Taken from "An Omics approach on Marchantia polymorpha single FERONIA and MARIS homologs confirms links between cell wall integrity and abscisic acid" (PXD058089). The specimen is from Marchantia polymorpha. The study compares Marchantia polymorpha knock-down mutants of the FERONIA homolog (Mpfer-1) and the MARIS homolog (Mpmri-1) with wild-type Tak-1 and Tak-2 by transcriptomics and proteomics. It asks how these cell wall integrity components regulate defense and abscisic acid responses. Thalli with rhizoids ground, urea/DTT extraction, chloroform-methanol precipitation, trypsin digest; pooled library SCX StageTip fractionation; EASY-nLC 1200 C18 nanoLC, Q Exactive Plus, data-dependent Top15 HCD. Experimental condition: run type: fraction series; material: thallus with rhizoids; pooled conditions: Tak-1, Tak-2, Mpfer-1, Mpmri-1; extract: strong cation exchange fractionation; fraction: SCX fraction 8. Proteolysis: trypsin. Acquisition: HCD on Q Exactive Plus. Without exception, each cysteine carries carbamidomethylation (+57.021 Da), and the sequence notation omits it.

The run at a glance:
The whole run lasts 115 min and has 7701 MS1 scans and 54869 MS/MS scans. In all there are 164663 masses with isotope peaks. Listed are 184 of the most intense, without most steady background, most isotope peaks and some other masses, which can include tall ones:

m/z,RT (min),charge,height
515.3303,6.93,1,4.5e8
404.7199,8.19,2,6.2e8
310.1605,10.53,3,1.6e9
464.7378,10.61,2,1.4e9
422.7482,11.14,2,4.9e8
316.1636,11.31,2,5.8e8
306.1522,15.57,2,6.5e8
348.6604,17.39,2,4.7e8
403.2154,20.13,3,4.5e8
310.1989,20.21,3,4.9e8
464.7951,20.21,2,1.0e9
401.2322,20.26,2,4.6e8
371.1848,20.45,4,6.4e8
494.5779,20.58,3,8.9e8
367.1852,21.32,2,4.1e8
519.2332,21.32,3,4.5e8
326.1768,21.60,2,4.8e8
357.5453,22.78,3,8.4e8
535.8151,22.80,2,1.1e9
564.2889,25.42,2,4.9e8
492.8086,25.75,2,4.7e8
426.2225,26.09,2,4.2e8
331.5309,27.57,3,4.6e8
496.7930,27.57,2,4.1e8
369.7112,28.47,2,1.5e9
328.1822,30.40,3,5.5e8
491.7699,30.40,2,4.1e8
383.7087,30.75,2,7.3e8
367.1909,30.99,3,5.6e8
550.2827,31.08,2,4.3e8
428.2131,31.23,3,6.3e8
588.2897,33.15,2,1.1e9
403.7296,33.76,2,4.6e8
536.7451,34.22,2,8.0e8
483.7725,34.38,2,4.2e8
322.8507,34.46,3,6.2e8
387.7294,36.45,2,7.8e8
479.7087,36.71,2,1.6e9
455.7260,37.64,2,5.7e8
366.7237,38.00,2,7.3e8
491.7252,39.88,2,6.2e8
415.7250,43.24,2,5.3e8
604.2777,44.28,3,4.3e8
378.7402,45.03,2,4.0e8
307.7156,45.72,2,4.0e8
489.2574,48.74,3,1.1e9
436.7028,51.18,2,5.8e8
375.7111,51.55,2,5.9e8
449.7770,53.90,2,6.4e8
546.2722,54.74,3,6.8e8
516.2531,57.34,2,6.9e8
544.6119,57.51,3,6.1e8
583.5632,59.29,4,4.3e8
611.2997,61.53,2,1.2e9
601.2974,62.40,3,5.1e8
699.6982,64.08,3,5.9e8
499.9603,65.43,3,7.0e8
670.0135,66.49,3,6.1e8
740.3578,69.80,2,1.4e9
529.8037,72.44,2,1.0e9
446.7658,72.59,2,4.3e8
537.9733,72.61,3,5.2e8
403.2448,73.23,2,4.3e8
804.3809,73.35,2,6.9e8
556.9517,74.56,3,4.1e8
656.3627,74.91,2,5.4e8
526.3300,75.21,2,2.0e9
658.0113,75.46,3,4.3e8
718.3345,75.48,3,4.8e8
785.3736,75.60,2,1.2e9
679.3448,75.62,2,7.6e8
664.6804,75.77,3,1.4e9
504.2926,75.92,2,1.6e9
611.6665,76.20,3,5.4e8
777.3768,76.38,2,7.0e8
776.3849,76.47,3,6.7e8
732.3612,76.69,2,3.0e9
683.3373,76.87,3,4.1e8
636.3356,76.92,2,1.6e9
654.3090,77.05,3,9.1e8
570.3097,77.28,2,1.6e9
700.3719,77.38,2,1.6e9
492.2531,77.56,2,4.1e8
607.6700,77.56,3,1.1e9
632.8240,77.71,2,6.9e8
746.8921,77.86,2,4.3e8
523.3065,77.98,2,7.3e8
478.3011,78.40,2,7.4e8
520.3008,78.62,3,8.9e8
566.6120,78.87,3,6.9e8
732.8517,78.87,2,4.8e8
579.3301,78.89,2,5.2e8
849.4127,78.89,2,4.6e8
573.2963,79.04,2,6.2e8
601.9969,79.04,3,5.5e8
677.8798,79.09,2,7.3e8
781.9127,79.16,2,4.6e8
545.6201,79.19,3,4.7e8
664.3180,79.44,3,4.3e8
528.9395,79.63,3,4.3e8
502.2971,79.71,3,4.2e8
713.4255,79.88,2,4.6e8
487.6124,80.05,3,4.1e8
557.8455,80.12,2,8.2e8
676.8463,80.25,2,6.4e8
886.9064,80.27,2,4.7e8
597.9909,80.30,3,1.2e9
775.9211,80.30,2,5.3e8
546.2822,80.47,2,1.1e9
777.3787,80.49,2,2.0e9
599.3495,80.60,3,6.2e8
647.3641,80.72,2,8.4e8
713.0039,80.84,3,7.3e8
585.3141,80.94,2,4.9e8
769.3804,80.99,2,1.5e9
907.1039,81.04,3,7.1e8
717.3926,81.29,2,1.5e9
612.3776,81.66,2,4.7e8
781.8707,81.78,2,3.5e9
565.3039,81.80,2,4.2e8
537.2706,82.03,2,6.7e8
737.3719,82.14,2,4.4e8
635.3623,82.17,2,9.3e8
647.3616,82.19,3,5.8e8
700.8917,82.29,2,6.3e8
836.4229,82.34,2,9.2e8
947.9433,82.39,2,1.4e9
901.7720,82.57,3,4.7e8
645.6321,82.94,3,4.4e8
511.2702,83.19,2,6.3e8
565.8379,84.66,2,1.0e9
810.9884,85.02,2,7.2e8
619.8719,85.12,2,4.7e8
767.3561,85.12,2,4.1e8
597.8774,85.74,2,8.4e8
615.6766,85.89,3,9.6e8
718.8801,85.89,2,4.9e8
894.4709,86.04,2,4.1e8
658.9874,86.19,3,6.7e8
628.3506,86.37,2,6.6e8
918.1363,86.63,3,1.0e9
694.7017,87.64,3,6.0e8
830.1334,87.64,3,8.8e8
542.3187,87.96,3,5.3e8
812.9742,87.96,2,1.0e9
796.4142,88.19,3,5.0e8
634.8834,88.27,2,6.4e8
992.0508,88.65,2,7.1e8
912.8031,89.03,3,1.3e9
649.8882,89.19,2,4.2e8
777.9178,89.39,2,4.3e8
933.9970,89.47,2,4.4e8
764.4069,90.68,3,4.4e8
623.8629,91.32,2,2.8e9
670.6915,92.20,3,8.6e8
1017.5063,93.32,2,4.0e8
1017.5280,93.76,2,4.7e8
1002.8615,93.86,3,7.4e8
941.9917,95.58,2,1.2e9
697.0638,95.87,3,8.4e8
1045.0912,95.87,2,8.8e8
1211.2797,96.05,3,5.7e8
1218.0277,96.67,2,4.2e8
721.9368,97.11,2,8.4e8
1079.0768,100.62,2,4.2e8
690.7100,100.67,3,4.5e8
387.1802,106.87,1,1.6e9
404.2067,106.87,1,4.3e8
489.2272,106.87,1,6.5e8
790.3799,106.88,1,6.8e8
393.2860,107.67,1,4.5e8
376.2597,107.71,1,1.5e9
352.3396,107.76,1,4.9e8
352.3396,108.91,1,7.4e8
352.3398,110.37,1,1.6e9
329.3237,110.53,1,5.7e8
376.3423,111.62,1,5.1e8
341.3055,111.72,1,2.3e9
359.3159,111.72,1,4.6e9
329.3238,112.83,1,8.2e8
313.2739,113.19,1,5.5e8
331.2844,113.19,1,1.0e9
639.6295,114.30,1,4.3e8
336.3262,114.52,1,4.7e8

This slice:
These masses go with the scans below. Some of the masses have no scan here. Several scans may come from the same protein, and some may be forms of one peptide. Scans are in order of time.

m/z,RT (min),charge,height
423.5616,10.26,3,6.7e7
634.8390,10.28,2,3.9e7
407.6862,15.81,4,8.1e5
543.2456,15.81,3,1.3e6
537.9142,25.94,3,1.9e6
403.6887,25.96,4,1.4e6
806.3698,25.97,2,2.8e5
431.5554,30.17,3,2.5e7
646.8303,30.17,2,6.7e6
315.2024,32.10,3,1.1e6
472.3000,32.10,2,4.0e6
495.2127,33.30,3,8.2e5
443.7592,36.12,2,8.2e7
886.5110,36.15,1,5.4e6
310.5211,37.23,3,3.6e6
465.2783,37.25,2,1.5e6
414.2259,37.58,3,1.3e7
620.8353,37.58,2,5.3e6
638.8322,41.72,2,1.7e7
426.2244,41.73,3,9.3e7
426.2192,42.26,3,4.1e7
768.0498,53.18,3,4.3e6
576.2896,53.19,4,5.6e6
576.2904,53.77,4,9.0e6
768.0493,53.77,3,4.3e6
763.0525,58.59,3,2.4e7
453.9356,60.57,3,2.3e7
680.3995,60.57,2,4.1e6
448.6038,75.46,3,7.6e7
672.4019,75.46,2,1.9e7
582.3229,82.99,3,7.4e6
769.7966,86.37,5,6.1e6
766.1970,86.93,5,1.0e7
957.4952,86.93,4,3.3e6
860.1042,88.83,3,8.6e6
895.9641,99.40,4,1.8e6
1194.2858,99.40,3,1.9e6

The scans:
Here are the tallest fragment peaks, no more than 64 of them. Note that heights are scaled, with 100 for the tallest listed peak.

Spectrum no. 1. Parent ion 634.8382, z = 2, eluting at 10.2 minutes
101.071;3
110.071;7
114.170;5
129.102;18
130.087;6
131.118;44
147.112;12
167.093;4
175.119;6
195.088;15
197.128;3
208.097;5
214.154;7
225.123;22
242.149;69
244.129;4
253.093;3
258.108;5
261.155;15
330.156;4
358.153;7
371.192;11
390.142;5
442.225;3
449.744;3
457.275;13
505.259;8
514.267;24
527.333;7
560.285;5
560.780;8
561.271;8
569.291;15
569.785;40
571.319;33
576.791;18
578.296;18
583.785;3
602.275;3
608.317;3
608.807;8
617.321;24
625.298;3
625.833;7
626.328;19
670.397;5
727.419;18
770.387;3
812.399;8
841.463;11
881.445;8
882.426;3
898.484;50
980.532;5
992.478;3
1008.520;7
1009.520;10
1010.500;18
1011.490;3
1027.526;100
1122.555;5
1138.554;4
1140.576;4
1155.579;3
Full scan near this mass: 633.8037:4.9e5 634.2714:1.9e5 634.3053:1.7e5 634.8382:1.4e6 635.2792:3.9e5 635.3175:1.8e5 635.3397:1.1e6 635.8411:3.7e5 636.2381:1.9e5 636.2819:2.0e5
Peak identities: y1 at 147.112 | y2 at 261.155 | y4 at 457.275 | y6 at 670.397 | y7 at 727.419 | y8 at 841.463 | y9 at 898.484 | y9²⁺ at 449.744 | y10 at 1027.526 | y10²⁺ at 514.267 | y11 at 1155.579 | y11²⁺ at 578.296 | b2 at 242.149 | b3 at 371.192 | b8 at 812.399 | b10 at 1008.520 | b11 at 1122.555 | y1-H2O at 129.102 | y1-NH3 at 130.087 | y2-NH3 at 244.129 | y10-H2O at 1009.520 | y10-NH3 at 1010.500 | y10-H2O²⁺ at 505.259 | y11-NH3 at 1138.554 | y11-H2O²⁺ at 569.291 | y11-NH3²⁺ at 569.785 | b2-NH3 at 225.123 | a2 at 214.154 | a10 at 980.532 | prec-H2O²⁺ at 625.833 | prec-NH3²⁺ at 626.328 | int. PV at 197.128 | int. QE at 258.108 | Q immonium at 101.071
First choice: LQEGNGGRPVNK
ID confidence: near certain, 99%
Alternatives: none
From: Elongation factor Ts, mitochondrial (EFTS, A0A176WAV9)

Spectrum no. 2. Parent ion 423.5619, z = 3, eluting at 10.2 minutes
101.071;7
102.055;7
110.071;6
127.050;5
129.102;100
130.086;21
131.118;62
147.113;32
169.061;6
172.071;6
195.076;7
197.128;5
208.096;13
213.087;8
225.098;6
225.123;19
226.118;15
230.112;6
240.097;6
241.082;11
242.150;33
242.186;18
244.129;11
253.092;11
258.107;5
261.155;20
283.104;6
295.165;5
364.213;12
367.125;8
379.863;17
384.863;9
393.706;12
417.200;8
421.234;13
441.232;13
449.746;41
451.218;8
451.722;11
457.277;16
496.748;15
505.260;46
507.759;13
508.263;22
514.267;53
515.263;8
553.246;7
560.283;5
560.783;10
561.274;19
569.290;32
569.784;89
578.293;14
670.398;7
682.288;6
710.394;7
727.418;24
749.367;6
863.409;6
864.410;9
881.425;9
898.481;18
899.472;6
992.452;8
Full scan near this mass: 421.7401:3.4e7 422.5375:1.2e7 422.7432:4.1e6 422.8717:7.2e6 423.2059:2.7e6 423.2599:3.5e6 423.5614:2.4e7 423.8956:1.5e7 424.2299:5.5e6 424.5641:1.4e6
Same neutral mass as scan 1, at another charge and at about the same time. The peaks in common include that scan's y2, y4, y6, y7, y9, y9²⁺, y10²⁺ and y11²⁺.
Peak identities: y1 at 147.113 | y2 at 261.155 | y4 at 457.277 | y6 at 670.398 | y7 at 727.418 | y7²⁺ at 364.213 | y8²⁺ at 421.234 | y9 at 898.481 | y9²⁺ at 449.746 | y10²⁺ at 514.267 | y11²⁺ at 578.293 | b2 at 242.150 | y1-H2O at 129.102 | y1-NH3 at 130.086 | y2-NH3 at 244.129 | y7-NH3 at 710.394 | y9-NH3²⁺ at 441.232 | y10-H2O²⁺ at 505.260 | y11-H2O²⁺ at 569.290 | y11-NH3²⁺ at 569.784 | b2-NH3 at 225.123 | int. GN at 172.071 | int. PV at 197.128 | int. QE-CO at 230.112 | int. QE-H2O at 240.097 | int. QE at 258.107 | Q immonium at 101.071 | E immonium at 102.055
First choice: LQEGNGGRPVNK
ID confidence: near certain, 99%
Alternatives: none
From: Elongation factor Ts, mitochondrial (EFTS, A0A176WAV9)

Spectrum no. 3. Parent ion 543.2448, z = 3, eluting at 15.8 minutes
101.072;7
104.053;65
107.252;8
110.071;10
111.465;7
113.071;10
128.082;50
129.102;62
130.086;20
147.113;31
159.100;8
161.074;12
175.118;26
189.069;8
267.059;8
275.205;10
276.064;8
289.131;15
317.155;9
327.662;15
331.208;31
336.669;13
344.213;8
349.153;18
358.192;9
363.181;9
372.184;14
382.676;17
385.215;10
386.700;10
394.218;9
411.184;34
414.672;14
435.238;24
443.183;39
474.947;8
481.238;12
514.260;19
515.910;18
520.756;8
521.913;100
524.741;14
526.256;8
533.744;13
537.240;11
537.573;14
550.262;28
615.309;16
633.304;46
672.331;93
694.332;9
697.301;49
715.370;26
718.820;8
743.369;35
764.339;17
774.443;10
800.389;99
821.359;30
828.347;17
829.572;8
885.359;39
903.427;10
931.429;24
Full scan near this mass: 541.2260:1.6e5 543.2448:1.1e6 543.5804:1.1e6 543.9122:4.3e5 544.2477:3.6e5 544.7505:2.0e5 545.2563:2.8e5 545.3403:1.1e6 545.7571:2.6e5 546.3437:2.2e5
Peak identities: y1 at 147.113 | y2 at 275.205 | y3 at 435.238 | y4 at 550.262 | y5 at 697.301 | y5²⁺ at 349.153 | y6 at 828.347 | y6²⁺ at 414.672 | y7 at 885.359 | y7²⁺ at 443.183 | b3 at 385.215 | b4 at 514.260 | b5 at 615.309 | b6 at 672.331 | b6²⁺ at 336.669 | b7 at 743.369 | b7²⁺ at 372.184 | b8 at 800.389 | b9 at 931.429 | y1-H2O at 129.102 | y1-NH3 at 130.086 | y5-CH4SO at 633.304 | y5-CH4SO²⁺ at 317.155 | y6-CH4SO at 764.339 | y6-CH4SO²⁺ at 382.676 | y7-CH4SO at 821.359 | y7-CH4SO²⁺ at 411.184 | b6-H2O²⁺ at 327.662 | b7-H2O²⁺ at 363.181 | a7 at 715.370 | prec-CH4SO³⁺ at 521.913 | prec-H2O³⁺ at 537.240 | prec-NH3³⁺ at 537.573 | int. GM-CO at 161.074 | int. GM at 189.069 | int. DC at 276.064 | int. CK at 289.131 | M immonium at 104.053
First choice: LRDETGAGMM[Oxidation]DCKK
ID confidence: near certain, 99%
Alternatives: none
From: Elongation factor Ts, mitochondrial (EFTS, A0A176WAV9)

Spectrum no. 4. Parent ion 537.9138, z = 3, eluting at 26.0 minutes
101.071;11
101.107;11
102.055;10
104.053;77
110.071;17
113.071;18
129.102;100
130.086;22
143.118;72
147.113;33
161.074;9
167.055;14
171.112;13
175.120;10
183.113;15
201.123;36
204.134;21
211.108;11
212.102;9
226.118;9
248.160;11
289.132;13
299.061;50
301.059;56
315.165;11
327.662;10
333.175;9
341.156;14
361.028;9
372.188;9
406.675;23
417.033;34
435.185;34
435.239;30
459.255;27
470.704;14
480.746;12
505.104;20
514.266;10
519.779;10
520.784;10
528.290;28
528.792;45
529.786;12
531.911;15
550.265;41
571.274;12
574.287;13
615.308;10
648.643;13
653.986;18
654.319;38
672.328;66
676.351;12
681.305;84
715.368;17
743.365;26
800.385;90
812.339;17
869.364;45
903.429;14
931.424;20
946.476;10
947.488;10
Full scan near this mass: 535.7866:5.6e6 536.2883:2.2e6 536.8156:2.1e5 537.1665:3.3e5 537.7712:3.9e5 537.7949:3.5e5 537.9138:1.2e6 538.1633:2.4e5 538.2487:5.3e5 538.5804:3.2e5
Relative to scan 3, this peptide measures about 15.99 Da lighter. Shared peaks include that scan's b6, b7, b7²⁺, b8, b9, y1, y3 and y4. Shifted by that mass, divided by the ion's charge: scan 3's y5 to 681.305, y5²⁺ to 341.156, y6 to 812.339, y6²⁺ to 406.675, y7 to 869.364.
Peak identities: y1 at 147.113 | y3 at 435.239 | y4 at 550.265 | y5 at 681.305 | y5²⁺ at 341.156 | y6 at 812.339 | y6²⁺ at 406.675 | y7 at 869.364 | y7²⁺ at 435.185 | y8²⁺ at 470.704 | b4 at 514.266 | b5 at 615.308 | b6 at 672.328 | b7 at 743.365 | b7²⁺ at 372.188 | b8 at 800.385 | b9 at 931.424 | y1-H2O at 129.102 | y1-NH3 at 130.086 | b6-H2O at 654.319 | b6-H2O²⁺ at 327.662 | a7 at 715.368 | a9 at 903.429 | prec-H2O³⁺ at 531.911 | int. CK at 289.132 | K immonium at 101.107 | E immonium at 102.055 | M immonium at 104.053
First choice: LRDETGAGMMDCKK
ID confidence: near certain, 99%
Alternatives: none
From: Elongation factor Ts, mitochondrial (EFTS, A0A176WAV9)

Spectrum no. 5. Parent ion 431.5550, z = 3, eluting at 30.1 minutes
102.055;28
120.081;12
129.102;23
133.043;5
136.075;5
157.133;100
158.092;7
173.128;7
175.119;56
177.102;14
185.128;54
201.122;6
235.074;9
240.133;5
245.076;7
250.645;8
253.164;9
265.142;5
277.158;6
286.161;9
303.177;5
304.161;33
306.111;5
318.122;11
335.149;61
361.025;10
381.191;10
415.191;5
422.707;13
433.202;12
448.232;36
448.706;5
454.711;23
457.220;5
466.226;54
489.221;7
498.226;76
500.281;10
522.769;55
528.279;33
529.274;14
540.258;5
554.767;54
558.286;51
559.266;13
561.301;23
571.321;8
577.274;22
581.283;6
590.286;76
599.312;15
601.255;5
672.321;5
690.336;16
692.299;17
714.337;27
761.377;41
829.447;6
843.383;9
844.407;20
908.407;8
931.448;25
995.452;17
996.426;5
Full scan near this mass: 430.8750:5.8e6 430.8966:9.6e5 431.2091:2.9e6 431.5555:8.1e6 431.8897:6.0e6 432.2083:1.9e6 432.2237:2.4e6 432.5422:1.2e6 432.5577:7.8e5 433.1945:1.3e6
Peak identities: y1 at 175.119 | y2 at 304.161 | y3 at 433.202 | y4 at 561.301 | y5 at 690.336 | y6 at 761.377 | y6²⁺ at 381.191 | y7 at 908.407 | y7²⁺ at 454.711 | y8 at 995.452 | y8²⁺ at 498.226 | y9²⁺ at 554.767 | y10²⁺ at 590.286 | b2 at 185.128 | y1-NH3 at 158.092 | y3-H2O at 415.191 | y7-CH4SO²⁺ at 422.707 | y8-CH4SO at 931.448 | y8-CH4SO²⁺ at 466.226 | y8-H2O²⁺ at 489.221 | y9-CH4SO²⁺ at 522.769 | y10-CH4SO²⁺ at 558.286 | y10-H2O²⁺ at 581.283 | a2 at 157.133 | int. LS-CO at 173.128 | int. LS at 201.122 | int. SM[Oxidation] at 235.074 | int. SM[Oxidation]A at 306.111 | E immonium at 102.055
First choice: IALSM[Oxidation]AEKEER
ID confidence: near certain, 99%
Alternatives: none
From: Elongation factor Ts, mitochondrial (EFTS, A0A176WAV9)

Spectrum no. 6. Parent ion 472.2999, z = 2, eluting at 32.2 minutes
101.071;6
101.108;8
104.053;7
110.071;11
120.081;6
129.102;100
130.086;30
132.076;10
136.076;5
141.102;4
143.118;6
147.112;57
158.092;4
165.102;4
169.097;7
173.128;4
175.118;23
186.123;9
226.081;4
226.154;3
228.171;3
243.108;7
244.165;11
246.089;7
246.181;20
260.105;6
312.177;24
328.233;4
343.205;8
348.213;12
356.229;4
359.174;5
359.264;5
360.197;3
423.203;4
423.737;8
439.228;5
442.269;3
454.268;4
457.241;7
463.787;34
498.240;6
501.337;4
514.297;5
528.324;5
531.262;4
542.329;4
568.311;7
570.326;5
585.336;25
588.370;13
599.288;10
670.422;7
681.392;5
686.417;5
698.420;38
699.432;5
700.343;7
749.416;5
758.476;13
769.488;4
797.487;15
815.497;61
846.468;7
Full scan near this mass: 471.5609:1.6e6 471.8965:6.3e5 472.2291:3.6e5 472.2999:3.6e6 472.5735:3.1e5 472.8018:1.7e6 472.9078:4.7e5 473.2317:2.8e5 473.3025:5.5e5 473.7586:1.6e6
Peak identities: y1 at 147.112 | y2 at 246.181 | y3 at 359.264 | y5 at 501.337 | y6 at 588.370 | y8 at 758.476 | y9 at 815.497 | b2 at 186.123 | b4 at 356.229 | b6 at 514.297 | b7 at 585.336 | b8 at 698.420 | b9 at 797.487 | y1-H2O at 129.102 | y1-NH3 at 130.086 | y2-H2O at 228.171 | b2-NH3 at 169.097 | b7-NH3 at 568.311 | b8-NH3 at 681.392 | a1 at 101.108 | a4 at 328.233 | a8 at 670.422 | a9 at 769.488 | prec-NH3²⁺ at 463.787
First choice: KGGISAALVK
ID confidence: near certain, 99%
Alternatives: none
From: Elongation factor Ts, mitochondrial (EFTS, A0A176WAV9)

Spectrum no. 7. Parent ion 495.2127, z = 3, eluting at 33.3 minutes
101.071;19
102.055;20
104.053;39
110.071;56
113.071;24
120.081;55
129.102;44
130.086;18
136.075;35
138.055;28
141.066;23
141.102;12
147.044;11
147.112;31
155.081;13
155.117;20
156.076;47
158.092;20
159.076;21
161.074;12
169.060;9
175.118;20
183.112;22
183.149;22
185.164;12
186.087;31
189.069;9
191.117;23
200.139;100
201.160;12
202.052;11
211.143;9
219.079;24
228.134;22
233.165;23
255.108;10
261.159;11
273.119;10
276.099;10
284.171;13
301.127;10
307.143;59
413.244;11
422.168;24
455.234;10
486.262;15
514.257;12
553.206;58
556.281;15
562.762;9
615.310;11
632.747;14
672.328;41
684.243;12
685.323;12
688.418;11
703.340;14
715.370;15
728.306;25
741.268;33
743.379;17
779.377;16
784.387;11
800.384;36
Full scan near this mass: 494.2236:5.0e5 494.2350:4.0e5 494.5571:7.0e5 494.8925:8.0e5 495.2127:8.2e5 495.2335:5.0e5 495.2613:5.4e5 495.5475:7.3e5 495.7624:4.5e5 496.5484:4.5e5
Compared with scan 4, this peptide measures about 128.10 Da lighter. The peaks in common include that scan's b4, b5, b6, b8 and y1. Moved by the same mass: that scan's y3 to 307.143 (y2 here), y4 to 422.168 (y3 here), y5 to 553.206 (y4 here), y6 to 684.243 (y5 here), y7 to 741.268 (y6 here).
Peak identities: y1 at 147.112 | y2 at 307.143 | y3 at 422.168 | y4 at 553.206 | y5 at 684.243 | y6 at 741.268 | b4 at 514.257 | b5 at 615.310 | b6 at 672.328 | b8 at 800.384 | y1-H2O at 129.102 | y1-NH3 at 130.086 | a4 at 486.262 | int. GAG at 186.087 | E immonium at 102.055 | M immonium at 104.053
First choice: LRDETGAGMMDCK
ID confidence: very likely, 90%
Alternatives: none
From: Elongation factor Ts, mitochondrial (EFTS, A0A176WAV9)

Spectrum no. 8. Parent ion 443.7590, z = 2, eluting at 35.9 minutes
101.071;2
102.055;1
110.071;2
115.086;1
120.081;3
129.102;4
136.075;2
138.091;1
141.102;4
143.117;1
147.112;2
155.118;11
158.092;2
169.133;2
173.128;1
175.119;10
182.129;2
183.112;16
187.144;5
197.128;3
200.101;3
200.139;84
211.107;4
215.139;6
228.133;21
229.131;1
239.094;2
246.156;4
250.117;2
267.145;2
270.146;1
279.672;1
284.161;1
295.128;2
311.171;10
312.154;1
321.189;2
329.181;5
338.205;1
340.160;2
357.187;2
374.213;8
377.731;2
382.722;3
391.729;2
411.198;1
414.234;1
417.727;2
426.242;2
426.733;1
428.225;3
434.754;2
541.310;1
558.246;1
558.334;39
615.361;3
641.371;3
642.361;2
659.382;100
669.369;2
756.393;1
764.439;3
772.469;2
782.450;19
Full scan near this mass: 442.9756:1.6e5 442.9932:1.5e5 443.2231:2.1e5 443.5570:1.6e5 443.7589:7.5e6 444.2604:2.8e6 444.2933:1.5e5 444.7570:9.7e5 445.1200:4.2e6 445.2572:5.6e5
Peak identities: y1 at 175.119 | y2 at 246.156 | y3 at 374.213 | y5 at 558.334 | y5²⁺ at 279.672 | y6 at 659.382 | y7 at 772.469 | b2 at 228.133 | b3 at 329.181 | y1-NH3 at 158.092 | y2-NH3 at 229.131 | y3-NH3 at 357.187 | y4-NH3 at 428.225 | y5-NH3 at 541.310 | y6-NH3 at 642.361 | y6-H2O²⁺ at 321.189 | y7-H2O²⁺ at 377.731 | b2-NH3 at 211.107 | b3-H2O at 311.171 | b3-NH3 at 312.154 | a2 at 200.139 | prec-H2O²⁺ at 434.754 | int. LT-CO at 187.144 | int. LT-H2O at 197.128 | int. AQ at 200.101 | int. LT at 215.139 | int. TLAQ at 414.234 | Q immonium at 101.071
First choice: NLTLAQAR
ID confidence: near certain, 99%
Alternatives: none
From: Ribosomal protein L7/L12 C-terminal domain-containing protein (AXG93_1217s1330, A0A176VU76)

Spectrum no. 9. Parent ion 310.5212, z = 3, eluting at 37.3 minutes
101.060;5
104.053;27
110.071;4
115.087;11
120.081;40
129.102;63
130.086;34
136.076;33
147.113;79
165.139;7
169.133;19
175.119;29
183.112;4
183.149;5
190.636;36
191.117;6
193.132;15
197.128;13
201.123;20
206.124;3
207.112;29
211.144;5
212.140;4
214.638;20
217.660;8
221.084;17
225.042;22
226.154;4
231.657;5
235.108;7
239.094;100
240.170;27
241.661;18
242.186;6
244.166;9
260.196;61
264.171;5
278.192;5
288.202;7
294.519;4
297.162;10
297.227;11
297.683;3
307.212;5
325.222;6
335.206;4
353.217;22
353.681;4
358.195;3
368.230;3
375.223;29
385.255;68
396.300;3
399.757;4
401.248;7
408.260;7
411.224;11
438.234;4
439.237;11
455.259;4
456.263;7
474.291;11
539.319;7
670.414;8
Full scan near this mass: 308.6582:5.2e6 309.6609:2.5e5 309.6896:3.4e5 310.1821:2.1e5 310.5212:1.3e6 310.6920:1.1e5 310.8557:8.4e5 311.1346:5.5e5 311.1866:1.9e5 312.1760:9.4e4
Peak identities: y1 at 147.113 | y2 at 260.196 | y3 at 375.223 | y4 at 474.291 | y6 at 670.414 | y7²⁺ at 399.757 | b4 at 456.263 | y1-H2O at 129.102 | y1-NH3 at 130.086 | y2-H2O at 242.186 | y3-NH3 at 358.195 | b4-NH3 at 439.237 | int. KPV at 325.222 | int. PVVD at 411.224 | M immonium at 104.053
First choice: MKPVVDIK
ID confidence: near certain, 99%
Alternatives: none
From: Elongation factor Ts, mitochondrial (EFTS, A0A176WAV9)

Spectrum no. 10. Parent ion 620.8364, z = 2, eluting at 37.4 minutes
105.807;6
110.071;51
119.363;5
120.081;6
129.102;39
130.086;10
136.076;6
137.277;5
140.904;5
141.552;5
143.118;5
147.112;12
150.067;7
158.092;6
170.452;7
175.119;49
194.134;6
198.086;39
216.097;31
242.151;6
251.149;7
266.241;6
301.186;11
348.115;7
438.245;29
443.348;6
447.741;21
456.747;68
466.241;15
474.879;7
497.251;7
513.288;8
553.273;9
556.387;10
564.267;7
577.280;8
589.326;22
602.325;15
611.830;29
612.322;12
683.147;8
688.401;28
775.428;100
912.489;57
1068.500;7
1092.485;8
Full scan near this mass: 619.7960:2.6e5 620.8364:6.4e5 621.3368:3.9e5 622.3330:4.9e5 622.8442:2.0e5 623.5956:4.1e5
Peak identities: y1 at 175.119 | y5 at 589.326 | y6 at 688.401 | y7 at 775.428 | y8 at 912.489 | y8²⁺ at 456.747 | y9²⁺ at 513.288 | b3 at 216.097 | b5 at 466.241 | b6 at 553.273 | y1-NH3 at 158.092 | y8-H2O²⁺ at 447.741 | b3-H2O at 198.086 | a5 at 438.245 | prec-H2O²⁺ at 611.830 | prec-NH3²⁺ at 612.322 | int. LH at 251.149 | H immonium at 110.071
First choice: GSALHSVTVVDR
ID confidence: near certain, 99%
Alternatives: none
From: Ferredoxin (AXG93_2022s1050, A0A176VXL2)

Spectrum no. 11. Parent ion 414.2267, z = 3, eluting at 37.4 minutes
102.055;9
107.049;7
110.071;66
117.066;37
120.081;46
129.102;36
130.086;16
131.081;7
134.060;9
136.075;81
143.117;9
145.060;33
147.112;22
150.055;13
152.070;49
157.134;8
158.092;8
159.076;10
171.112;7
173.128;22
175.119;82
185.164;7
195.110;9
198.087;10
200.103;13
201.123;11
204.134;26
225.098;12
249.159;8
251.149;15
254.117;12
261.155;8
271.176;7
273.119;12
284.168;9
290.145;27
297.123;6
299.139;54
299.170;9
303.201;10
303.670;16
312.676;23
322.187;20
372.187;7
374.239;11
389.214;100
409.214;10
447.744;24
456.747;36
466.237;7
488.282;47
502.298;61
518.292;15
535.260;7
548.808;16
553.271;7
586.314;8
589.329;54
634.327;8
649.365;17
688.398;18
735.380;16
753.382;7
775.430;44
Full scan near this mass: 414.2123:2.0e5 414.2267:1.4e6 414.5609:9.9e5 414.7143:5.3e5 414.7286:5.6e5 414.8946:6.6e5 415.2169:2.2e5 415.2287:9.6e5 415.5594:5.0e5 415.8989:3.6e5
Same neutral mass as scan 10, at another charge and at about the same time. Shared peaks include scan 10's b5, b6, y1, y5, y6, y7 and y8²⁺.
Peak identities: y1 at 175.119 | y2 at 290.145 | y3 at 389.214 | y3²⁺ at 195.110 | y4 at 488.282 | y5 at 589.329 | y6 at 688.398 | y7 at 775.430 | y8²⁺ at 456.747 | y10²⁺ at 548.808 | b2 at 145.060 | b5 at 466.237 | b6 at 553.271 | b8 at 753.382 | y1-NH3 at 158.092 | y2-NH3 at 273.119 | y3-NH3 at 372.187 | y8-H2O²⁺ at 447.744 | b3-H2O at 198.087 | b6-H2O at 535.260 | b7-H2O at 634.327 | b8-H2O at 735.380 | a2 at 117.066 | int. SA-CO at 131.081 | int. SA at 159.076 | int. VT-CO at 173.128 | int. VT at 201.123 | int. HS at 225.098 | int. LH at 251.149 | int. ALH at 322.187 | H immonium at 110.071
First choice: GSALHSVTVVDR
ID confidence: near certain, 99%
Alternatives: none
From: Ferredoxin (AXG93_2022s1050, A0A176VXL2)

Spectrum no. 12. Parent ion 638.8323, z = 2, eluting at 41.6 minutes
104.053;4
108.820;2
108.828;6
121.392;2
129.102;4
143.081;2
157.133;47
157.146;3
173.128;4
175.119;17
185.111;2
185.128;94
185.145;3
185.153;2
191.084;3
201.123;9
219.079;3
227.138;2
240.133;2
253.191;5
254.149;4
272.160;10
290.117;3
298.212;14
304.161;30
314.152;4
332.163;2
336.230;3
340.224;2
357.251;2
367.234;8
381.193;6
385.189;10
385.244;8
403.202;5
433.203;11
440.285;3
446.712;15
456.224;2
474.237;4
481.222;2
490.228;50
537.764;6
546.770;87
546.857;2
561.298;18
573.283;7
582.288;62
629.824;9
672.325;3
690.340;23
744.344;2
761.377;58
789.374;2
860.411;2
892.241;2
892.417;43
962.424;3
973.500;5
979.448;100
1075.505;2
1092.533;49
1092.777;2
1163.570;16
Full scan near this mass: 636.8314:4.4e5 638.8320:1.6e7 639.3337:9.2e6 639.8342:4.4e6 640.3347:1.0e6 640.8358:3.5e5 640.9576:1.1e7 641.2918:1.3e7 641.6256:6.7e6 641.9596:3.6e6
Relative to scan 5, the neutral mass is about 15.99 Da lighter. Recurring here: scan 5's b2, y1, y2, y3, y4, y5, y6 and y6²⁺. Moved by the same mass, divided by the ion's charge: that scan's y7 to 892.417, y7²⁺ to 446.712, y8 to 979.448, y8²⁺ to 490.228, y9²⁺ to 546.770.
Peak identities: y1 at 175.119 | y2 at 304.161 | y3 at 433.203 | y4 at 561.298 | y5 at 690.340 | y6 at 761.377 | y6²⁺ at 381.193 | y7 at 892.417 | y7²⁺ at 446.712 | y8 at 979.448 | y8²⁺ at 490.228 | y9 at 1092.533 | y9²⁺ at 546.770 | y10 at 1163.570 | y10²⁺ at 582.288 | b2 at 185.128 | b3 at 298.212 | b4 at 385.244 | b9 at 973.500 | y5-H2O at 672.325 | y6-NH3 at 744.344 | y8-NH3 at 962.424 | y8-H2O²⁺ at 481.222 | y9-NH3 at 1075.505 | y9-H2O²⁺ at 537.764 | y10-H2O²⁺ at 573.283 | b4-H2O at 367.234 | a2 at 157.133 | a4 at 357.251 | prec-H2O²⁺ at 629.824 | int. LS-CO at 173.128 | int. SM-CO at 191.084 | int. LS at 201.123 | int. SM at 219.079 | int. ALS-H2O at 254.149 | int. ALS at 272.160 | int. SMA at 290.117 | int. LSM-H2O at 314.152 | int. LSM at 332.163 | int. ALSM at 403.202 | M immonium at 104.053
First choice: IALSMAEKEER
ID confidence: near certain, 99%
Alternatives: none
From: Elongation factor Ts, mitochondrial (EFTS, A0A176WAV9)

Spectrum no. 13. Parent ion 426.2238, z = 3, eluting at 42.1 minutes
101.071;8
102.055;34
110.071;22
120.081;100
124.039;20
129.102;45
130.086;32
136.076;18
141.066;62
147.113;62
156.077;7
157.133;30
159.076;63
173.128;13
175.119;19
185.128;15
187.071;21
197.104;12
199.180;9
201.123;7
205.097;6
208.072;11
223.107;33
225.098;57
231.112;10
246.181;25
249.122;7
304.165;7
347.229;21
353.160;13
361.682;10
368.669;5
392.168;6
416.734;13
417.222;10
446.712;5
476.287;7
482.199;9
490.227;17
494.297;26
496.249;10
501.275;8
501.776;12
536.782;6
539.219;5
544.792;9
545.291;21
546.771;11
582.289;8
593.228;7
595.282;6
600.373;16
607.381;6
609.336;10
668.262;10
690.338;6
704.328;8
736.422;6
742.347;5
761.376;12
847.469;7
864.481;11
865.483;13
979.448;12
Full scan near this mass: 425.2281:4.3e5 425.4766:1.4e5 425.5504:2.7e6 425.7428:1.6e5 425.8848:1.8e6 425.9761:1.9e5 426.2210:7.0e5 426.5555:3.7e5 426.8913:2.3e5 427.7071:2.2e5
Same neutral mass as scan 12, in a different charge state and at about the same time. Recurring here: that scan's y1, y5, y6, y7²⁺, y8, y8²⁺, y9²⁺ and y10²⁺.
Peak identities: y1 at 175.119 | y5 at 690.338 | y6 at 761.376 | y7²⁺ at 446.712 | y8 at 979.448 | y8²⁺ at 490.227 | y9²⁺ at 546.771 | y10²⁺ at 582.289 | b2 at 185.128 | a2 at 157.133 | E immonium at 102.055
First choice: IALSMAEKEER
ID confidence: very likely, 90%
Alternatives: none
From: Elongation factor Ts, mitochondrial (EFTS, A0A176WAV9)

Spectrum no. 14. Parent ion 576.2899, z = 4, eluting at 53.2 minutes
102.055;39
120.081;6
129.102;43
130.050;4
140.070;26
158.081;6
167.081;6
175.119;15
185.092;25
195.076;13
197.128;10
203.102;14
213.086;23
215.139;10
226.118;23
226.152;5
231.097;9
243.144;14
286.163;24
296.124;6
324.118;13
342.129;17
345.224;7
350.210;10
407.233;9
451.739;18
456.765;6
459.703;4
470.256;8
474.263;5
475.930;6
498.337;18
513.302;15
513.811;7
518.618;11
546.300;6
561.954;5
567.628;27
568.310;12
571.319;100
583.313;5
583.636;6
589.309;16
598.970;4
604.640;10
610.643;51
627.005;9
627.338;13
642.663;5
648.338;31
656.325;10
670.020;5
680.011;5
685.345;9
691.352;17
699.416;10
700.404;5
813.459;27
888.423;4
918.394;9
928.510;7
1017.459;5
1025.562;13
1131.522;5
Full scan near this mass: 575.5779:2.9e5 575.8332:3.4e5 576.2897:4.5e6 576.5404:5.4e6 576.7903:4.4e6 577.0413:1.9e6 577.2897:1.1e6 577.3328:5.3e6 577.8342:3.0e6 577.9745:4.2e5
Peak identities: y1 at 175.119 | y3 at 345.224 | y4 at 474.263 | y5 at 571.319 | y5²⁺ at 286.163 | y6 at 699.416 | y6²⁺ at 350.210 | y7 at 813.459 | y7²⁺ at 407.233 | y8²⁺ at 456.765 | y12³⁺ at 475.930 | y13³⁺ at 518.618 | y14³⁺ at 567.628 | y15³⁺ at 610.643 | y16³⁺ at 648.338 | y17³⁺ at 691.352 | b2 at 231.097 | b2-H2O at 213.086 | b3-H2O at 342.129 | a1 at 102.055 | a2 at 203.102 | int. NK at 243.144
First choice: ETELEM[Oxidation]QREDLVNKPEAVR
ID confidence: near certain, 99%
Alternatives: none
From: Elongation factor Ts, mitochondrial (EFTS, A0A176WAV9)

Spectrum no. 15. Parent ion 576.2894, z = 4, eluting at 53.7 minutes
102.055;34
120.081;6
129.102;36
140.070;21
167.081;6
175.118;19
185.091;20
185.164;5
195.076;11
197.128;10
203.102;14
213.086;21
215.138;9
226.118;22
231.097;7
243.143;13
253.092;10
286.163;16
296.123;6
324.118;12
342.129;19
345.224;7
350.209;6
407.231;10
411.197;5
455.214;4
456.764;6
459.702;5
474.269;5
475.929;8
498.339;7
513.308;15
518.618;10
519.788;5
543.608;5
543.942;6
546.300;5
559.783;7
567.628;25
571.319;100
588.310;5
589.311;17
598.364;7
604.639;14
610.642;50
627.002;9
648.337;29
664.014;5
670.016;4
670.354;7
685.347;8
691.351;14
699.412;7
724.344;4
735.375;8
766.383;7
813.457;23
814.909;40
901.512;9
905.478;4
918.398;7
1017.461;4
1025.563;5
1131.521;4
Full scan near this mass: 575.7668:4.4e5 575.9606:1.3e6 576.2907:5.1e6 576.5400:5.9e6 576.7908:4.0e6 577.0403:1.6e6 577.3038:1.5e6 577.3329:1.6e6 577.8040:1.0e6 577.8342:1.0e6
Same precursor as scan 14. The peaks in common include scan 14's y7²⁺, y8²⁺, y12³⁺, y13³⁺, y14³⁺, y15³⁺, y16³⁺ and y17³⁺.
Peak identities: y1 at 175.118 | y3 at 345.224 | y4 at 474.269 | y5 at 571.319 | y5²⁺ at 286.163 | y6 at 699.412 | y6²⁺ at 350.209 | y7 at 813.457 | y7²⁺ at 407.231 | y8²⁺ at 456.764 | y9²⁺ at 513.308 | y12³⁺ at 475.929 | y13³⁺ at 518.618 | y14³⁺ at 567.628 | y15³⁺ at 610.642 | y16³⁺ at 648.337 | y17³⁺ at 691.351 | b2 at 231.097 | b2-H2O at 213.086 | b3-H2O at 342.129 | b4-H2O at 455.214 | a1 at 102.055 | a2 at 203.102 | int. NK at 243.143
First choice: ETELEM[Oxidation]QREDLVNKPEAVR
ID confidence: near certain, 99%
Alternatives: none
From: Elongation factor Ts, mitochondrial (EFTS, A0A176WAV9)

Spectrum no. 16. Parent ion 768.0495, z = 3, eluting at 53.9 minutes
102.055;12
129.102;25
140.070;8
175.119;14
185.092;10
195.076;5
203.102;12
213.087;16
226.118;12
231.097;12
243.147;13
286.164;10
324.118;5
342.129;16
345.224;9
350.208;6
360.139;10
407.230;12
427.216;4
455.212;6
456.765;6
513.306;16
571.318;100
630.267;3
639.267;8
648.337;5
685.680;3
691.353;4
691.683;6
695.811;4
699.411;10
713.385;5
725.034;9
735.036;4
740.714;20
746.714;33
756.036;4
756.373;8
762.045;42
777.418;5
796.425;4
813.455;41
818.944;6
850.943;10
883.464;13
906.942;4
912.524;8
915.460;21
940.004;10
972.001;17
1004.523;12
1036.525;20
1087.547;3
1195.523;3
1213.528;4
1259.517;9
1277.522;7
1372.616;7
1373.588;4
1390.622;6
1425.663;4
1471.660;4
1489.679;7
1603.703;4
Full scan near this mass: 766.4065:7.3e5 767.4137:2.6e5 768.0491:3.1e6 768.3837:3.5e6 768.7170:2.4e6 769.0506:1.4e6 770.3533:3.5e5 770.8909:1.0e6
The same neutral mass as scan 15, in a different charge state and at about the same time. Recurring here: that scan's y6, y6²⁺, y7, y7²⁺, y8²⁺, y9²⁺, y16³⁺ and y17³⁺.
Peak identities: y1 at 175.119 | y3 at 345.224 | y5 at 571.318 | y5²⁺ at 286.164 | y6 at 699.411 | y6²⁺ at 350.208 | y7 at 813.455 | y7²⁺ at 407.230 | y8 at 912.524 | y8²⁺ at 456.765 | y9²⁺ at 513.306 | y12²⁺ at 713.385 | y13²⁺ at 777.418 | y14²⁺ at 850.943 | y15²⁺ at 915.460 | y16²⁺ at 972.001 | y16³⁺ at 648.337 | y17²⁺ at 1036.525 | y17³⁺ at 691.353 | y18³⁺ at 725.034 | b2 at 231.097 | b3 at 360.139 | b10 at 1277.522 | b10²⁺ at 639.267 | b11 at 1390.622 | b11²⁺ at 695.811 | b12 at 1489.679 | y7-NH3 at 796.425 | y14-CH4SO²⁺ at 818.944 | y15-CH4SO²⁺ at 883.464 | y15-NH3²⁺ at 906.942 | y16-CH4SO²⁺ at 940.004 | y17-CH4SO²⁺ at 1004.523 | b2-H2O at 213.087 | b3-H2O at 342.129 | b4-H2O at 455.212 | b10-CH4SO at 1213.528 | b10-H2O at 1259.517 | b10-H2O²⁺ at 630.267 | b11-NH3 at 1373.588 | b12-H2O at 1471.660 | a1 at 102.055 | a2 at 203.102 | prec-CH4SO³⁺ at 746.714 | prec-H2O³⁺ at 762.045 | int. NK at 243.147 | y17³⁺ isotope at 691.683
First choice: ETELEM[Oxidation]QREDLVNKPEAVR
ID confidence: near certain, 99%
Alternatives: none
From: Elongation factor Ts, mitochondrial (EFTS, A0A176WAV9)

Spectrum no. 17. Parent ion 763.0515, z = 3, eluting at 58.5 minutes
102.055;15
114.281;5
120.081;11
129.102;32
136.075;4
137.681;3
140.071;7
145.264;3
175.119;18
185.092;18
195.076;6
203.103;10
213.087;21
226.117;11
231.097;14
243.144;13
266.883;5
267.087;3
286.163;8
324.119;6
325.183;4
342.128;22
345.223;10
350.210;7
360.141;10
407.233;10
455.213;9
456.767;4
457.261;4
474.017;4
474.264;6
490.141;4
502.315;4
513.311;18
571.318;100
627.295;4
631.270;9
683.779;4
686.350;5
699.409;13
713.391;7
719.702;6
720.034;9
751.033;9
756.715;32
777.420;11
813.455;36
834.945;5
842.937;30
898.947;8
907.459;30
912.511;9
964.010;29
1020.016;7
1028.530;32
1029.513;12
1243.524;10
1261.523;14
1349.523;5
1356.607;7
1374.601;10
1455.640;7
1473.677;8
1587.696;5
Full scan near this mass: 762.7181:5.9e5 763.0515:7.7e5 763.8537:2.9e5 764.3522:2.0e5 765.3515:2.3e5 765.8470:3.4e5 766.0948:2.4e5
Peak identities: y1 at 175.119 | y3 at 345.223 | y4 at 474.264 | y5 at 571.318 | y5²⁺ at 286.163 | y6 at 699.409 | y6²⁺ at 350.210 | y7 at 813.455 | y7²⁺ at 407.233 | y8 at 912.511 | y8²⁺ at 456.767 | y9²⁺ at 513.311 | y12²⁺ at 713.391 | y13²⁺ at 777.420 | y14²⁺ at 842.937 | y15²⁺ at 907.459 | y16²⁺ at 964.010 | y17²⁺ at 1028.530 | y18³⁺ at 719.702 | b2 at 231.097 | b3 at 360.141 | b10 at 1261.523 | b10²⁺ at 631.270 | b11 at 1374.601 | b12 at 1473.677 | y15-NH3²⁺ at 898.947 | y17-NH3²⁺ at 1020.016 | b2-H2O at 213.087 | b3-H2O at 342.128 | b4-H2O at 455.213 | b10-H2O at 1243.524 | b11-H2O at 1356.607 | a1 at 102.055 | a2 at 203.103 | prec-H2O³⁺ at 756.715 | int. NK at 243.144 | y18³⁺ isotope at 720.034
First choice: ETELEMQREDLVNKPEAVR isolated at M+1
ID confidence: near certain, 99%
Alternatives: none
From: Elongation factor Ts, mitochondrial (EFTS, A0A176WAV9)

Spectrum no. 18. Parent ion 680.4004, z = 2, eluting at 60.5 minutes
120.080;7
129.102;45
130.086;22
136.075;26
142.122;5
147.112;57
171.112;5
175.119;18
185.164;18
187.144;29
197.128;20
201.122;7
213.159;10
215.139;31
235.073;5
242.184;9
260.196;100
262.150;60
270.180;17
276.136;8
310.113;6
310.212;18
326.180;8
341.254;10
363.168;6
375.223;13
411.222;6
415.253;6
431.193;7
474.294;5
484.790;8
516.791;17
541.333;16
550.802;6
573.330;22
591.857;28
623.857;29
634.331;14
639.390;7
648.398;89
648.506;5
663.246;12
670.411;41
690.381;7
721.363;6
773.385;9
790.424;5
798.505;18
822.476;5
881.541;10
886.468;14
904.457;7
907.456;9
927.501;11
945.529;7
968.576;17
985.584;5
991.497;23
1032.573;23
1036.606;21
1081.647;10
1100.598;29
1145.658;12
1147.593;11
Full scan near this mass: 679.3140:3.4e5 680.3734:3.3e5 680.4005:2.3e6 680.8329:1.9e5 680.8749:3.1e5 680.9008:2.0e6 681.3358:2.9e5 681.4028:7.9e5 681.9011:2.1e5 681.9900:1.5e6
Compared with scan 9, the neutral mass is about 430.24 Da heavier. Recurring here: that scan's y1, y2, y3, y4 and y6.
Peak identities: y1 at 147.112 | y2 at 260.196 | y3 at 375.223 | y4 at 474.294 | y6 at 670.411 | y7 at 798.505 | y9 at 1032.573 | y9²⁺ at 516.791 | y10 at 1145.658 | y10²⁺ at 573.330 | y11²⁺ at 623.857 | b2 at 215.139 | b4 at 415.253 | b6 at 690.381 | b10 at 1100.598 | b10²⁺ at 550.802 | y1-H2O at 129.102 | y1-NH3 at 130.086 | y2-H2O at 242.184 | y8-CH4SO at 881.541 | y9-CH4SO at 968.576 | y9-CH4SO²⁺ at 484.790 | y10-CH4SO²⁺ at 541.333 | y11-CH4SO²⁺ at 591.857 | b2-H2O at 197.128 | b3-H2O at 310.212 | b10-CH4SO at 1036.606 | a2 at 187.144 | prec-CH4SO²⁺ at 648.398 | int. LS at 201.122 | int. SM[Oxidation] at 235.073 | int. M[Oxidation]K at 276.136 | int. SM[Oxidation]K at 363.168 | int. PVVD at 411.222
First choice: ITLSM[Oxidation]KPVVDIK
ID confidence: near certain, 99%
Alternatives: none
From: Elongation factor Ts, mitochondrial (EFTS, A0A176WAV9)

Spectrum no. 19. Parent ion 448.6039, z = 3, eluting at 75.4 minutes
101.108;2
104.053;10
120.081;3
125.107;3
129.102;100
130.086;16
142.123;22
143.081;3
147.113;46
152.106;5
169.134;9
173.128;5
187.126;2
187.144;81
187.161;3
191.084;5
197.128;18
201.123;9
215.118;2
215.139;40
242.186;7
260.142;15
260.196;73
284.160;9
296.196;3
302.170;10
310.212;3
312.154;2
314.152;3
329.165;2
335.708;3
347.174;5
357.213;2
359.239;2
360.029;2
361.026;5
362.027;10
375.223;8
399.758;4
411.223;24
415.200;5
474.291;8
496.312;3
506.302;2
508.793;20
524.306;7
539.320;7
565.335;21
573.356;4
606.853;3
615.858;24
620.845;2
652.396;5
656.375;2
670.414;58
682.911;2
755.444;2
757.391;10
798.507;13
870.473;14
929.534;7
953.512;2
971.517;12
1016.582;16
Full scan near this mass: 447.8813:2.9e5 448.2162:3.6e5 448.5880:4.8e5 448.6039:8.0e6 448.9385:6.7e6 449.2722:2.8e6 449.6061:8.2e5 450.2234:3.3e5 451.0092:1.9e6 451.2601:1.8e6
Compared with scan 18, this peptide measures about 16.00 Da lighter. The peaks in common include that scan's b2, y1, y2, y3, y4, y6 and y7. Moved by the same mass, divided by the ion's charge: scan 18's y9 to 1016.582, y9²⁺ to 508.793, y10²⁺ to 565.335, y11²⁺ to 615.858.
Peak identities: y1 at 147.113 | y2 at 260.196 | y3 at 375.223 | y4 at 474.291 | y5 at 573.356 | y6 at 670.414 | y6²⁺ at 335.708 | y7 at 798.507 | y7²⁺ at 399.758 | y9 at 1016.582 | y9²⁺ at 508.793 | y10²⁺ at 565.335 | y11²⁺ at 615.858 | b2 at 215.139 | y1-H2O at 129.102 | y1-NH3 at 130.086 | y2-H2O at 242.186 | y3-H2O at 357.213 | y6-H2O at 652.396 | y11-H2O²⁺ at 606.853 | b2-H2O at 197.128 | b3-H2O at 310.212 | b6-H2O at 656.375 | a2 at 187.144 | int. LS-CO at 173.128 | int. LS at 201.123 | int. MK at 260.142 | int. TLS-H2O at 284.160 | int. PVV at 296.196 | int. TLS at 302.170 | int. SMK-H2O at 329.165 | int. SMK at 347.174 | int. PVVD at 411.223 | int. PVVDI at 524.306 | K immonium at 101.108 | M immonium at 104.053
First choice: ITLSMKPVVDIK
ID confidence: near certain, 99%
Alternatives: none
From: Elongation factor Ts, mitochondrial (EFTS, A0A176WAV9)

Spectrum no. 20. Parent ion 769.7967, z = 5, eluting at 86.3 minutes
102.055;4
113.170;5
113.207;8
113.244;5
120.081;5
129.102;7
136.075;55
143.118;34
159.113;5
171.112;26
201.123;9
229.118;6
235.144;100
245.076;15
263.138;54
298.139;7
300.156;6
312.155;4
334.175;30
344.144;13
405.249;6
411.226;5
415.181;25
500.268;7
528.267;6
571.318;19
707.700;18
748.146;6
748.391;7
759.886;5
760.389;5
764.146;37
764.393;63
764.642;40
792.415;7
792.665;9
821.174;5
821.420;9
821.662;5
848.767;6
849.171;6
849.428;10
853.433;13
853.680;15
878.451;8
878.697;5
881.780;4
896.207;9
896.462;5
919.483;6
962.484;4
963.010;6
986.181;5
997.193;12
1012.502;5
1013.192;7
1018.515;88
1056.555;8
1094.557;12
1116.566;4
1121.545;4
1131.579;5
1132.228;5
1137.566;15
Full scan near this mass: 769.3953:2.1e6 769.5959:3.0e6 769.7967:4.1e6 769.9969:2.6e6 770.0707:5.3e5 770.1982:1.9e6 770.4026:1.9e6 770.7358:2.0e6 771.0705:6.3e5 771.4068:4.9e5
Peak identities: y5 at 571.318 | y21³⁺ at 848.767 | y22³⁺ at 881.780 | y23³⁺ at 919.483 | y24³⁺ at 962.484 | y25³⁺ at 986.181 | y26³⁺ at 1018.515 | y28³⁺ at 1094.557 | y29³⁺ at 1137.566 | b2 at 263.138 | b3 at 334.175 | y16-H2O²⁺ at 963.010 | a2 at 235.144 | int. VA-CO at 143.118 | int. VA at 171.112 | int. VE-CO at 201.123 | int. VE at 229.118 | int. ED at 245.076 | int. PAE at 298.139 | int. AVE at 300.156 | int. VED at 344.144 | int. IPAE at 411.226 | int. AVED at 415.181 | E immonium at 102.055 | Y immonium at 136.075
First choice: YVAVEDIPAEIVNKETELEM[Oxidation]QREDLVNKPEAVR isolated at M+2
ID confidence: likely, 80%
Alternatives: another sequence or form - long shot, 20%
From: Elongation factor Ts, mitochondrial (EFTS, A0A176WAV9), if the peptide is right

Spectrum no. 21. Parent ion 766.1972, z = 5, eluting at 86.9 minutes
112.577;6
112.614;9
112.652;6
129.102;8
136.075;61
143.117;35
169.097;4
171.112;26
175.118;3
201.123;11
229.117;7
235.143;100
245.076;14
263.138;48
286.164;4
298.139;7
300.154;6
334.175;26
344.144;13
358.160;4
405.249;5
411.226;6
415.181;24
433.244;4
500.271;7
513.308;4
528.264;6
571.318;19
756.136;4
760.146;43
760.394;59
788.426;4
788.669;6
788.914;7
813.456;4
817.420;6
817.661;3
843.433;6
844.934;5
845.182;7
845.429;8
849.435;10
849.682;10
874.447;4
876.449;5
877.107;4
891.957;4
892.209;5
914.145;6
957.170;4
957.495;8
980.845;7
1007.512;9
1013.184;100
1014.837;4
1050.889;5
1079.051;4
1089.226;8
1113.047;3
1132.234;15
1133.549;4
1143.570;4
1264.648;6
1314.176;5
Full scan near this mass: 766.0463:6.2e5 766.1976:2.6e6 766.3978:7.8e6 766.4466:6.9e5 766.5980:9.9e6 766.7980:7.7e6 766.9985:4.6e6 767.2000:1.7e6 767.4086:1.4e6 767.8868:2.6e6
Against scan 14, the neutral mass is about 1524.82 Da heavier. The peaks in common include scan 14's y1, y5, y5²⁺ and y7.
Peak identities: y1 at 175.118 | y5 at 571.318 | y5²⁺ at 286.164 | y7 at 813.456 | y9²⁺ at 513.308 | y18²⁺ at 1079.051 | y19²⁺ at 1143.570 | y21²⁺ at 1264.648 | y21³⁺ at 843.433 | y22²⁺ at 1314.176 | y22³⁺ at 876.449 | y23³⁺ at 914.145 | y24³⁺ at 957.170 | y25³⁺ at 980.845 | y26³⁺ at 1013.184 | y27³⁺ at 1050.889 | y28³⁺ at 1089.226 | y29³⁺ at 1132.234 | b2 at 263.138 | b3 at 334.175 | b4 at 433.244 | b18²⁺ at 1007.512 | a2 at 235.143 | a4 at 405.249 | prec⁴⁺ at 957.495 | int. VA-CO at 143.117 | int. PA at 169.097 | int. VA at 171.112 | int. VE-CO at 201.123 | int. VE at 229.117 | int. ED at 245.076 | int. PAE at 298.139 | int. AVE at 300.154 | int. VED at 344.144 | int. EDI at 358.160 | int. IPAE at 411.226 | int. AVED at 415.181 | Y immonium at 136.075
First choice: YVAVEDIPAEIVNKETELEMQREDLVNKPEAVR
ID confidence: near certain, 99%
Alternatives: none
From: Elongation factor Ts, mitochondrial (EFTS, A0A176WAV9)

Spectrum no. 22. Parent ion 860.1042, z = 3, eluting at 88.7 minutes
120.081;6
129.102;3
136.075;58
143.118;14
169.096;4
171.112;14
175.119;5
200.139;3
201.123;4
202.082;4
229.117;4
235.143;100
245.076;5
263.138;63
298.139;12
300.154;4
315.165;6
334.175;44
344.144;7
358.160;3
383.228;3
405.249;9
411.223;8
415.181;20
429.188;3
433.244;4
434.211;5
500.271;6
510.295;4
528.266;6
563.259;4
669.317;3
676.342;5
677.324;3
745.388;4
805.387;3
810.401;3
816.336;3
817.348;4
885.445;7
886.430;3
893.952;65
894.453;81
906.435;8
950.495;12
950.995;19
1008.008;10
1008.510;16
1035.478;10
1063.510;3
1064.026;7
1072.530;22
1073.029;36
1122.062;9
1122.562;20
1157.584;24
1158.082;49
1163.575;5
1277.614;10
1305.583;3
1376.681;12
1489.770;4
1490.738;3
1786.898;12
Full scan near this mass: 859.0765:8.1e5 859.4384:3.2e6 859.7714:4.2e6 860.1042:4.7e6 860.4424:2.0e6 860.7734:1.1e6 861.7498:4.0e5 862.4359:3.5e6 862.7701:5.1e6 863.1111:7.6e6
Peak identities: y1 at 175.119 | y4 at 563.259 | y5 at 676.342 | y6 at 805.387 | y7 at 906.435 | y8 at 1035.478 | y9 at 1163.575 | y10 at 1277.614 | y11 at 1376.681 | y12 at 1489.770 | y12²⁺ at 745.388 | y15 at 1786.898 | y15²⁺ at 893.952 | y16²⁺ at 950.495 | y17²⁺ at 1008.008 | y18²⁺ at 1072.530 | y19²⁺ at 1122.062 | y20²⁺ at 1157.584 | b2 at 263.138 | b3 at 334.175 | b4 at 433.244 | y15-NH3²⁺ at 885.445 | y18-NH3²⁺ at 1064.026 | a2 at 235.143 | a4 at 405.249 | int. VA-CO at 143.118 | int. PA at 169.096 | int. VA at 171.112 | int. VE-CO at 201.123 | int. VE at 229.117 | int. ED at 245.076 | int. PAE at 298.139 | int. AVE at 300.154 | int. VED at 344.144 | int. EDI at 358.160 | int. IPAE at 411.223 | int. AVED at 415.181 | int. PAEIV at 510.295 | Y immonium at 136.075 | y15²⁺ isotope at 894.453 | y16²⁺ isotope at 950.995 | y17²⁺ isotope at 1008.510 | y18²⁺ isotope at 1073.029 | y19²⁺ isotope at 1122.562 | y20²⁺ isotope at 1158.082
First choice: YVAVEDIPAEIVNKETELEMQR isolated at M+2
ID confidence: near certain, 99%
Alternatives: none
From: Elongation factor Ts, mitochondrial (EFTS, A0A176WAV9)

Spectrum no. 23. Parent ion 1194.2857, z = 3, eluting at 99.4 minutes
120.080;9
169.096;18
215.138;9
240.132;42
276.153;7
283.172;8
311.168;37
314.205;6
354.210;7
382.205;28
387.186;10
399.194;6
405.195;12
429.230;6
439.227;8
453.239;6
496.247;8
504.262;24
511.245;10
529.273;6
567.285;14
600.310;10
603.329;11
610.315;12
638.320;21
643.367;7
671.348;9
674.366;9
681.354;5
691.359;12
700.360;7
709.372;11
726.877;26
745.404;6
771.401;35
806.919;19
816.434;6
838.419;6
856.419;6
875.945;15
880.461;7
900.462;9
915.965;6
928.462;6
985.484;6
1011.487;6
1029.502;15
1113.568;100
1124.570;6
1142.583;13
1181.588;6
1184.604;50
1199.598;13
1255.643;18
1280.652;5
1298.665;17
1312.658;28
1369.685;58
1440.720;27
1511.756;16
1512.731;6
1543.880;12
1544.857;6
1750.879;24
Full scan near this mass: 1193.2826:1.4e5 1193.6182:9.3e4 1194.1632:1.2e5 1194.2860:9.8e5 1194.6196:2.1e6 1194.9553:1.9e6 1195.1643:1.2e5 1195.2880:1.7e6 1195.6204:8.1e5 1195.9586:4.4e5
Peak identities: y2 at 276.153 | y3 at 405.195 | y4 at 504.262 | y5 at 603.329 | y6 at 674.366 | y7 at 745.404 | y8 at 816.434 | y11 at 1113.568 | y12 at 1184.604 | y13 at 1255.643 | y14 at 1312.658 | y15 at 1369.685 | y16 at 1440.720 | y17 at 1511.756 | y20 at 1750.879 | y20²⁺ at 875.945 | b2 at 215.138 | b3 at 314.205 | b4 at 429.230 | b6 at 643.367 | b8 at 900.462 | b9 at 1029.502 | b10 at 1142.583 | b11 at 1199.598 | b12 at 1298.665 | y3-H2O at 387.186 | y9-NH3 at 928.462 | b9-H2O at 1011.487 | b10-H2O at 1124.570 | b11-H2O at 1181.588 | b12-H2O at 1280.652 | int. AP at 169.096 | int. APA at 240.132 | int. APAA at 311.168 | int. PAAAA at 382.205 | int. PAAAAG at 439.227 | int. PAEAAA at 511.245 | F immonium at 120.080
First choice: TLVDTLQEELGVTAAAFAPAAAAGGAAPAEAAAVVEEK
ID confidence: near certain, 99%
Alternatives: none
From: Ribosomal protein L7/L12 C-terminal domain-containing protein (AXG93_1217s1330, A0A176VU76)

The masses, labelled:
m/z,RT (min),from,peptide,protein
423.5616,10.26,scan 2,LQEGNGGRPVNK,EFTS
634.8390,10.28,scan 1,LQEGNGGRPVNK,EFTS
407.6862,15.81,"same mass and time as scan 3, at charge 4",LRDETGAGMM[Oxidation]DCKK,EFTS
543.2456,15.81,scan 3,LRDETGAGMM[Oxidation]DCKK,EFTS
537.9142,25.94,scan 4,LRDETGAGMMDCKK,EFTS
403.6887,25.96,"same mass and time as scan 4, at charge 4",LRDETGAGMMDCKK,EFTS
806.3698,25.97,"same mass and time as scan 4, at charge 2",LRDETGAGMMDCKK,EFTS
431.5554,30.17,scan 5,IALSM[Oxidation]AEKEER,EFTS
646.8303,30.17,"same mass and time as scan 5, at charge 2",IALSM[Oxidation]AEKEER,EFTS
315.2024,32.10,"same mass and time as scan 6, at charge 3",KGGISAALVK,EFTS
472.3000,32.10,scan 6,KGGISAALVK,EFTS
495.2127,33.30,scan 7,LRDETGAGMMDCK,EFTS
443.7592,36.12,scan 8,NLTLAQAR,Ribosomal protein L7/L12 C-terminal domain-containing protein (A0A176VU76)
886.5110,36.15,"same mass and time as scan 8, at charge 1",NLTLAQAR,Ribosomal protein L7/L12 C-terminal domain-containing protein (A0A176VU76)
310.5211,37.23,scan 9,MKPVVDIK,EFTS
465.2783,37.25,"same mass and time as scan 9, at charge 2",MKPVVDIK,EFTS
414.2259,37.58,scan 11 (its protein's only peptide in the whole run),GSALHSVTVVDR,Ferredoxin (A0A176VXL2) (rests on one peptide)
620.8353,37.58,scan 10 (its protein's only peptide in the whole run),GSALHSVTVVDR,Ferredoxin (A0A176VXL2) (rests on one peptide)
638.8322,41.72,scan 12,IALSMAEKEER,EFTS
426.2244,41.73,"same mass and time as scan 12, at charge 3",IALSMAEKEER,EFTS
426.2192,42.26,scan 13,IALSMAEKEER,EFTS
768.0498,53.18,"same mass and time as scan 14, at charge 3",ETELEM[Oxidation]QREDLVNKPEAVR,EFTS
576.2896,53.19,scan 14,ETELEM[Oxidation]QREDLVNKPEAVR,EFTS
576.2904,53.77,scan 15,ETELEM[Oxidation]QREDLVNKPEAVR,EFTS
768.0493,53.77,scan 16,ETELEM[Oxidation]QREDLVNKPEAVR,EFTS
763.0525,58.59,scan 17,ETELEMQREDLVNKPEAVR isolated at M+1,EFTS
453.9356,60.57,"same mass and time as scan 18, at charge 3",ITLSM[Oxidation]KPVVDIK,EFTS
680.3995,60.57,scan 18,ITLSM[Oxidation]KPVVDIK,EFTS
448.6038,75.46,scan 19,ITLSMKPVVDIK,EFTS
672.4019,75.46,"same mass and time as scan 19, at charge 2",ITLSMKPVVDIK,EFTS
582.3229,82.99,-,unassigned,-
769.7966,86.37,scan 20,YVAVEDIPAEIVNKETELEM[Oxidation]QREDLVNKPEAVR isolated at M+2 (uncertain),"EFTS, if the peptide is right"
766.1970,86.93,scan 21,YVAVEDIPAEIVNKETELEMQREDLVNKPEAVR,EFTS
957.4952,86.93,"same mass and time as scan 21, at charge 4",YVAVEDIPAEIVNKETELEMQREDLVNKPEAVR,EFTS
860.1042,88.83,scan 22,YVAVEDIPAEIVNKETELEMQR isolated at M+2,EFTS
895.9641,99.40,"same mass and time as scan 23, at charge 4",TLVDTLQEELGVTAAAFAPAAAAGGAAPAEAAAVVEEK,Ribosomal protein L7/L12 C-terminal domain-containing protein (A0A176VU76)
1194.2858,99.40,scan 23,TLVDTLQEELGVTAAAFAPAAAAGGAAPAEAAAVVEEK,Ribosomal protein L7/L12 C-terminal domain-containing protein (A0A176VU76)

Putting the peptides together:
- Scans 1, 2, 3, 4, 5, 6, 7, 9, 12, 13, 14, 15, 16, 17, 18, 19, 21 and 22: 10 peptides of Elongation factor Ts, mitochondrial (EFTS, A0A176WAV9). These scans cover residues 305-315, 333-344, 432-443, 985-994, 996-1009 and 1093-1125 of its 1456 residues. Scan 20 may belong here too.
- Scans 8 and 23: 2 peptides of Ribosomal protein L7/L12 C-terminal domain-containing protein (AXG93_1217s1330, A0A176VU76). These scans cover residues 78-123 of its 221 residues.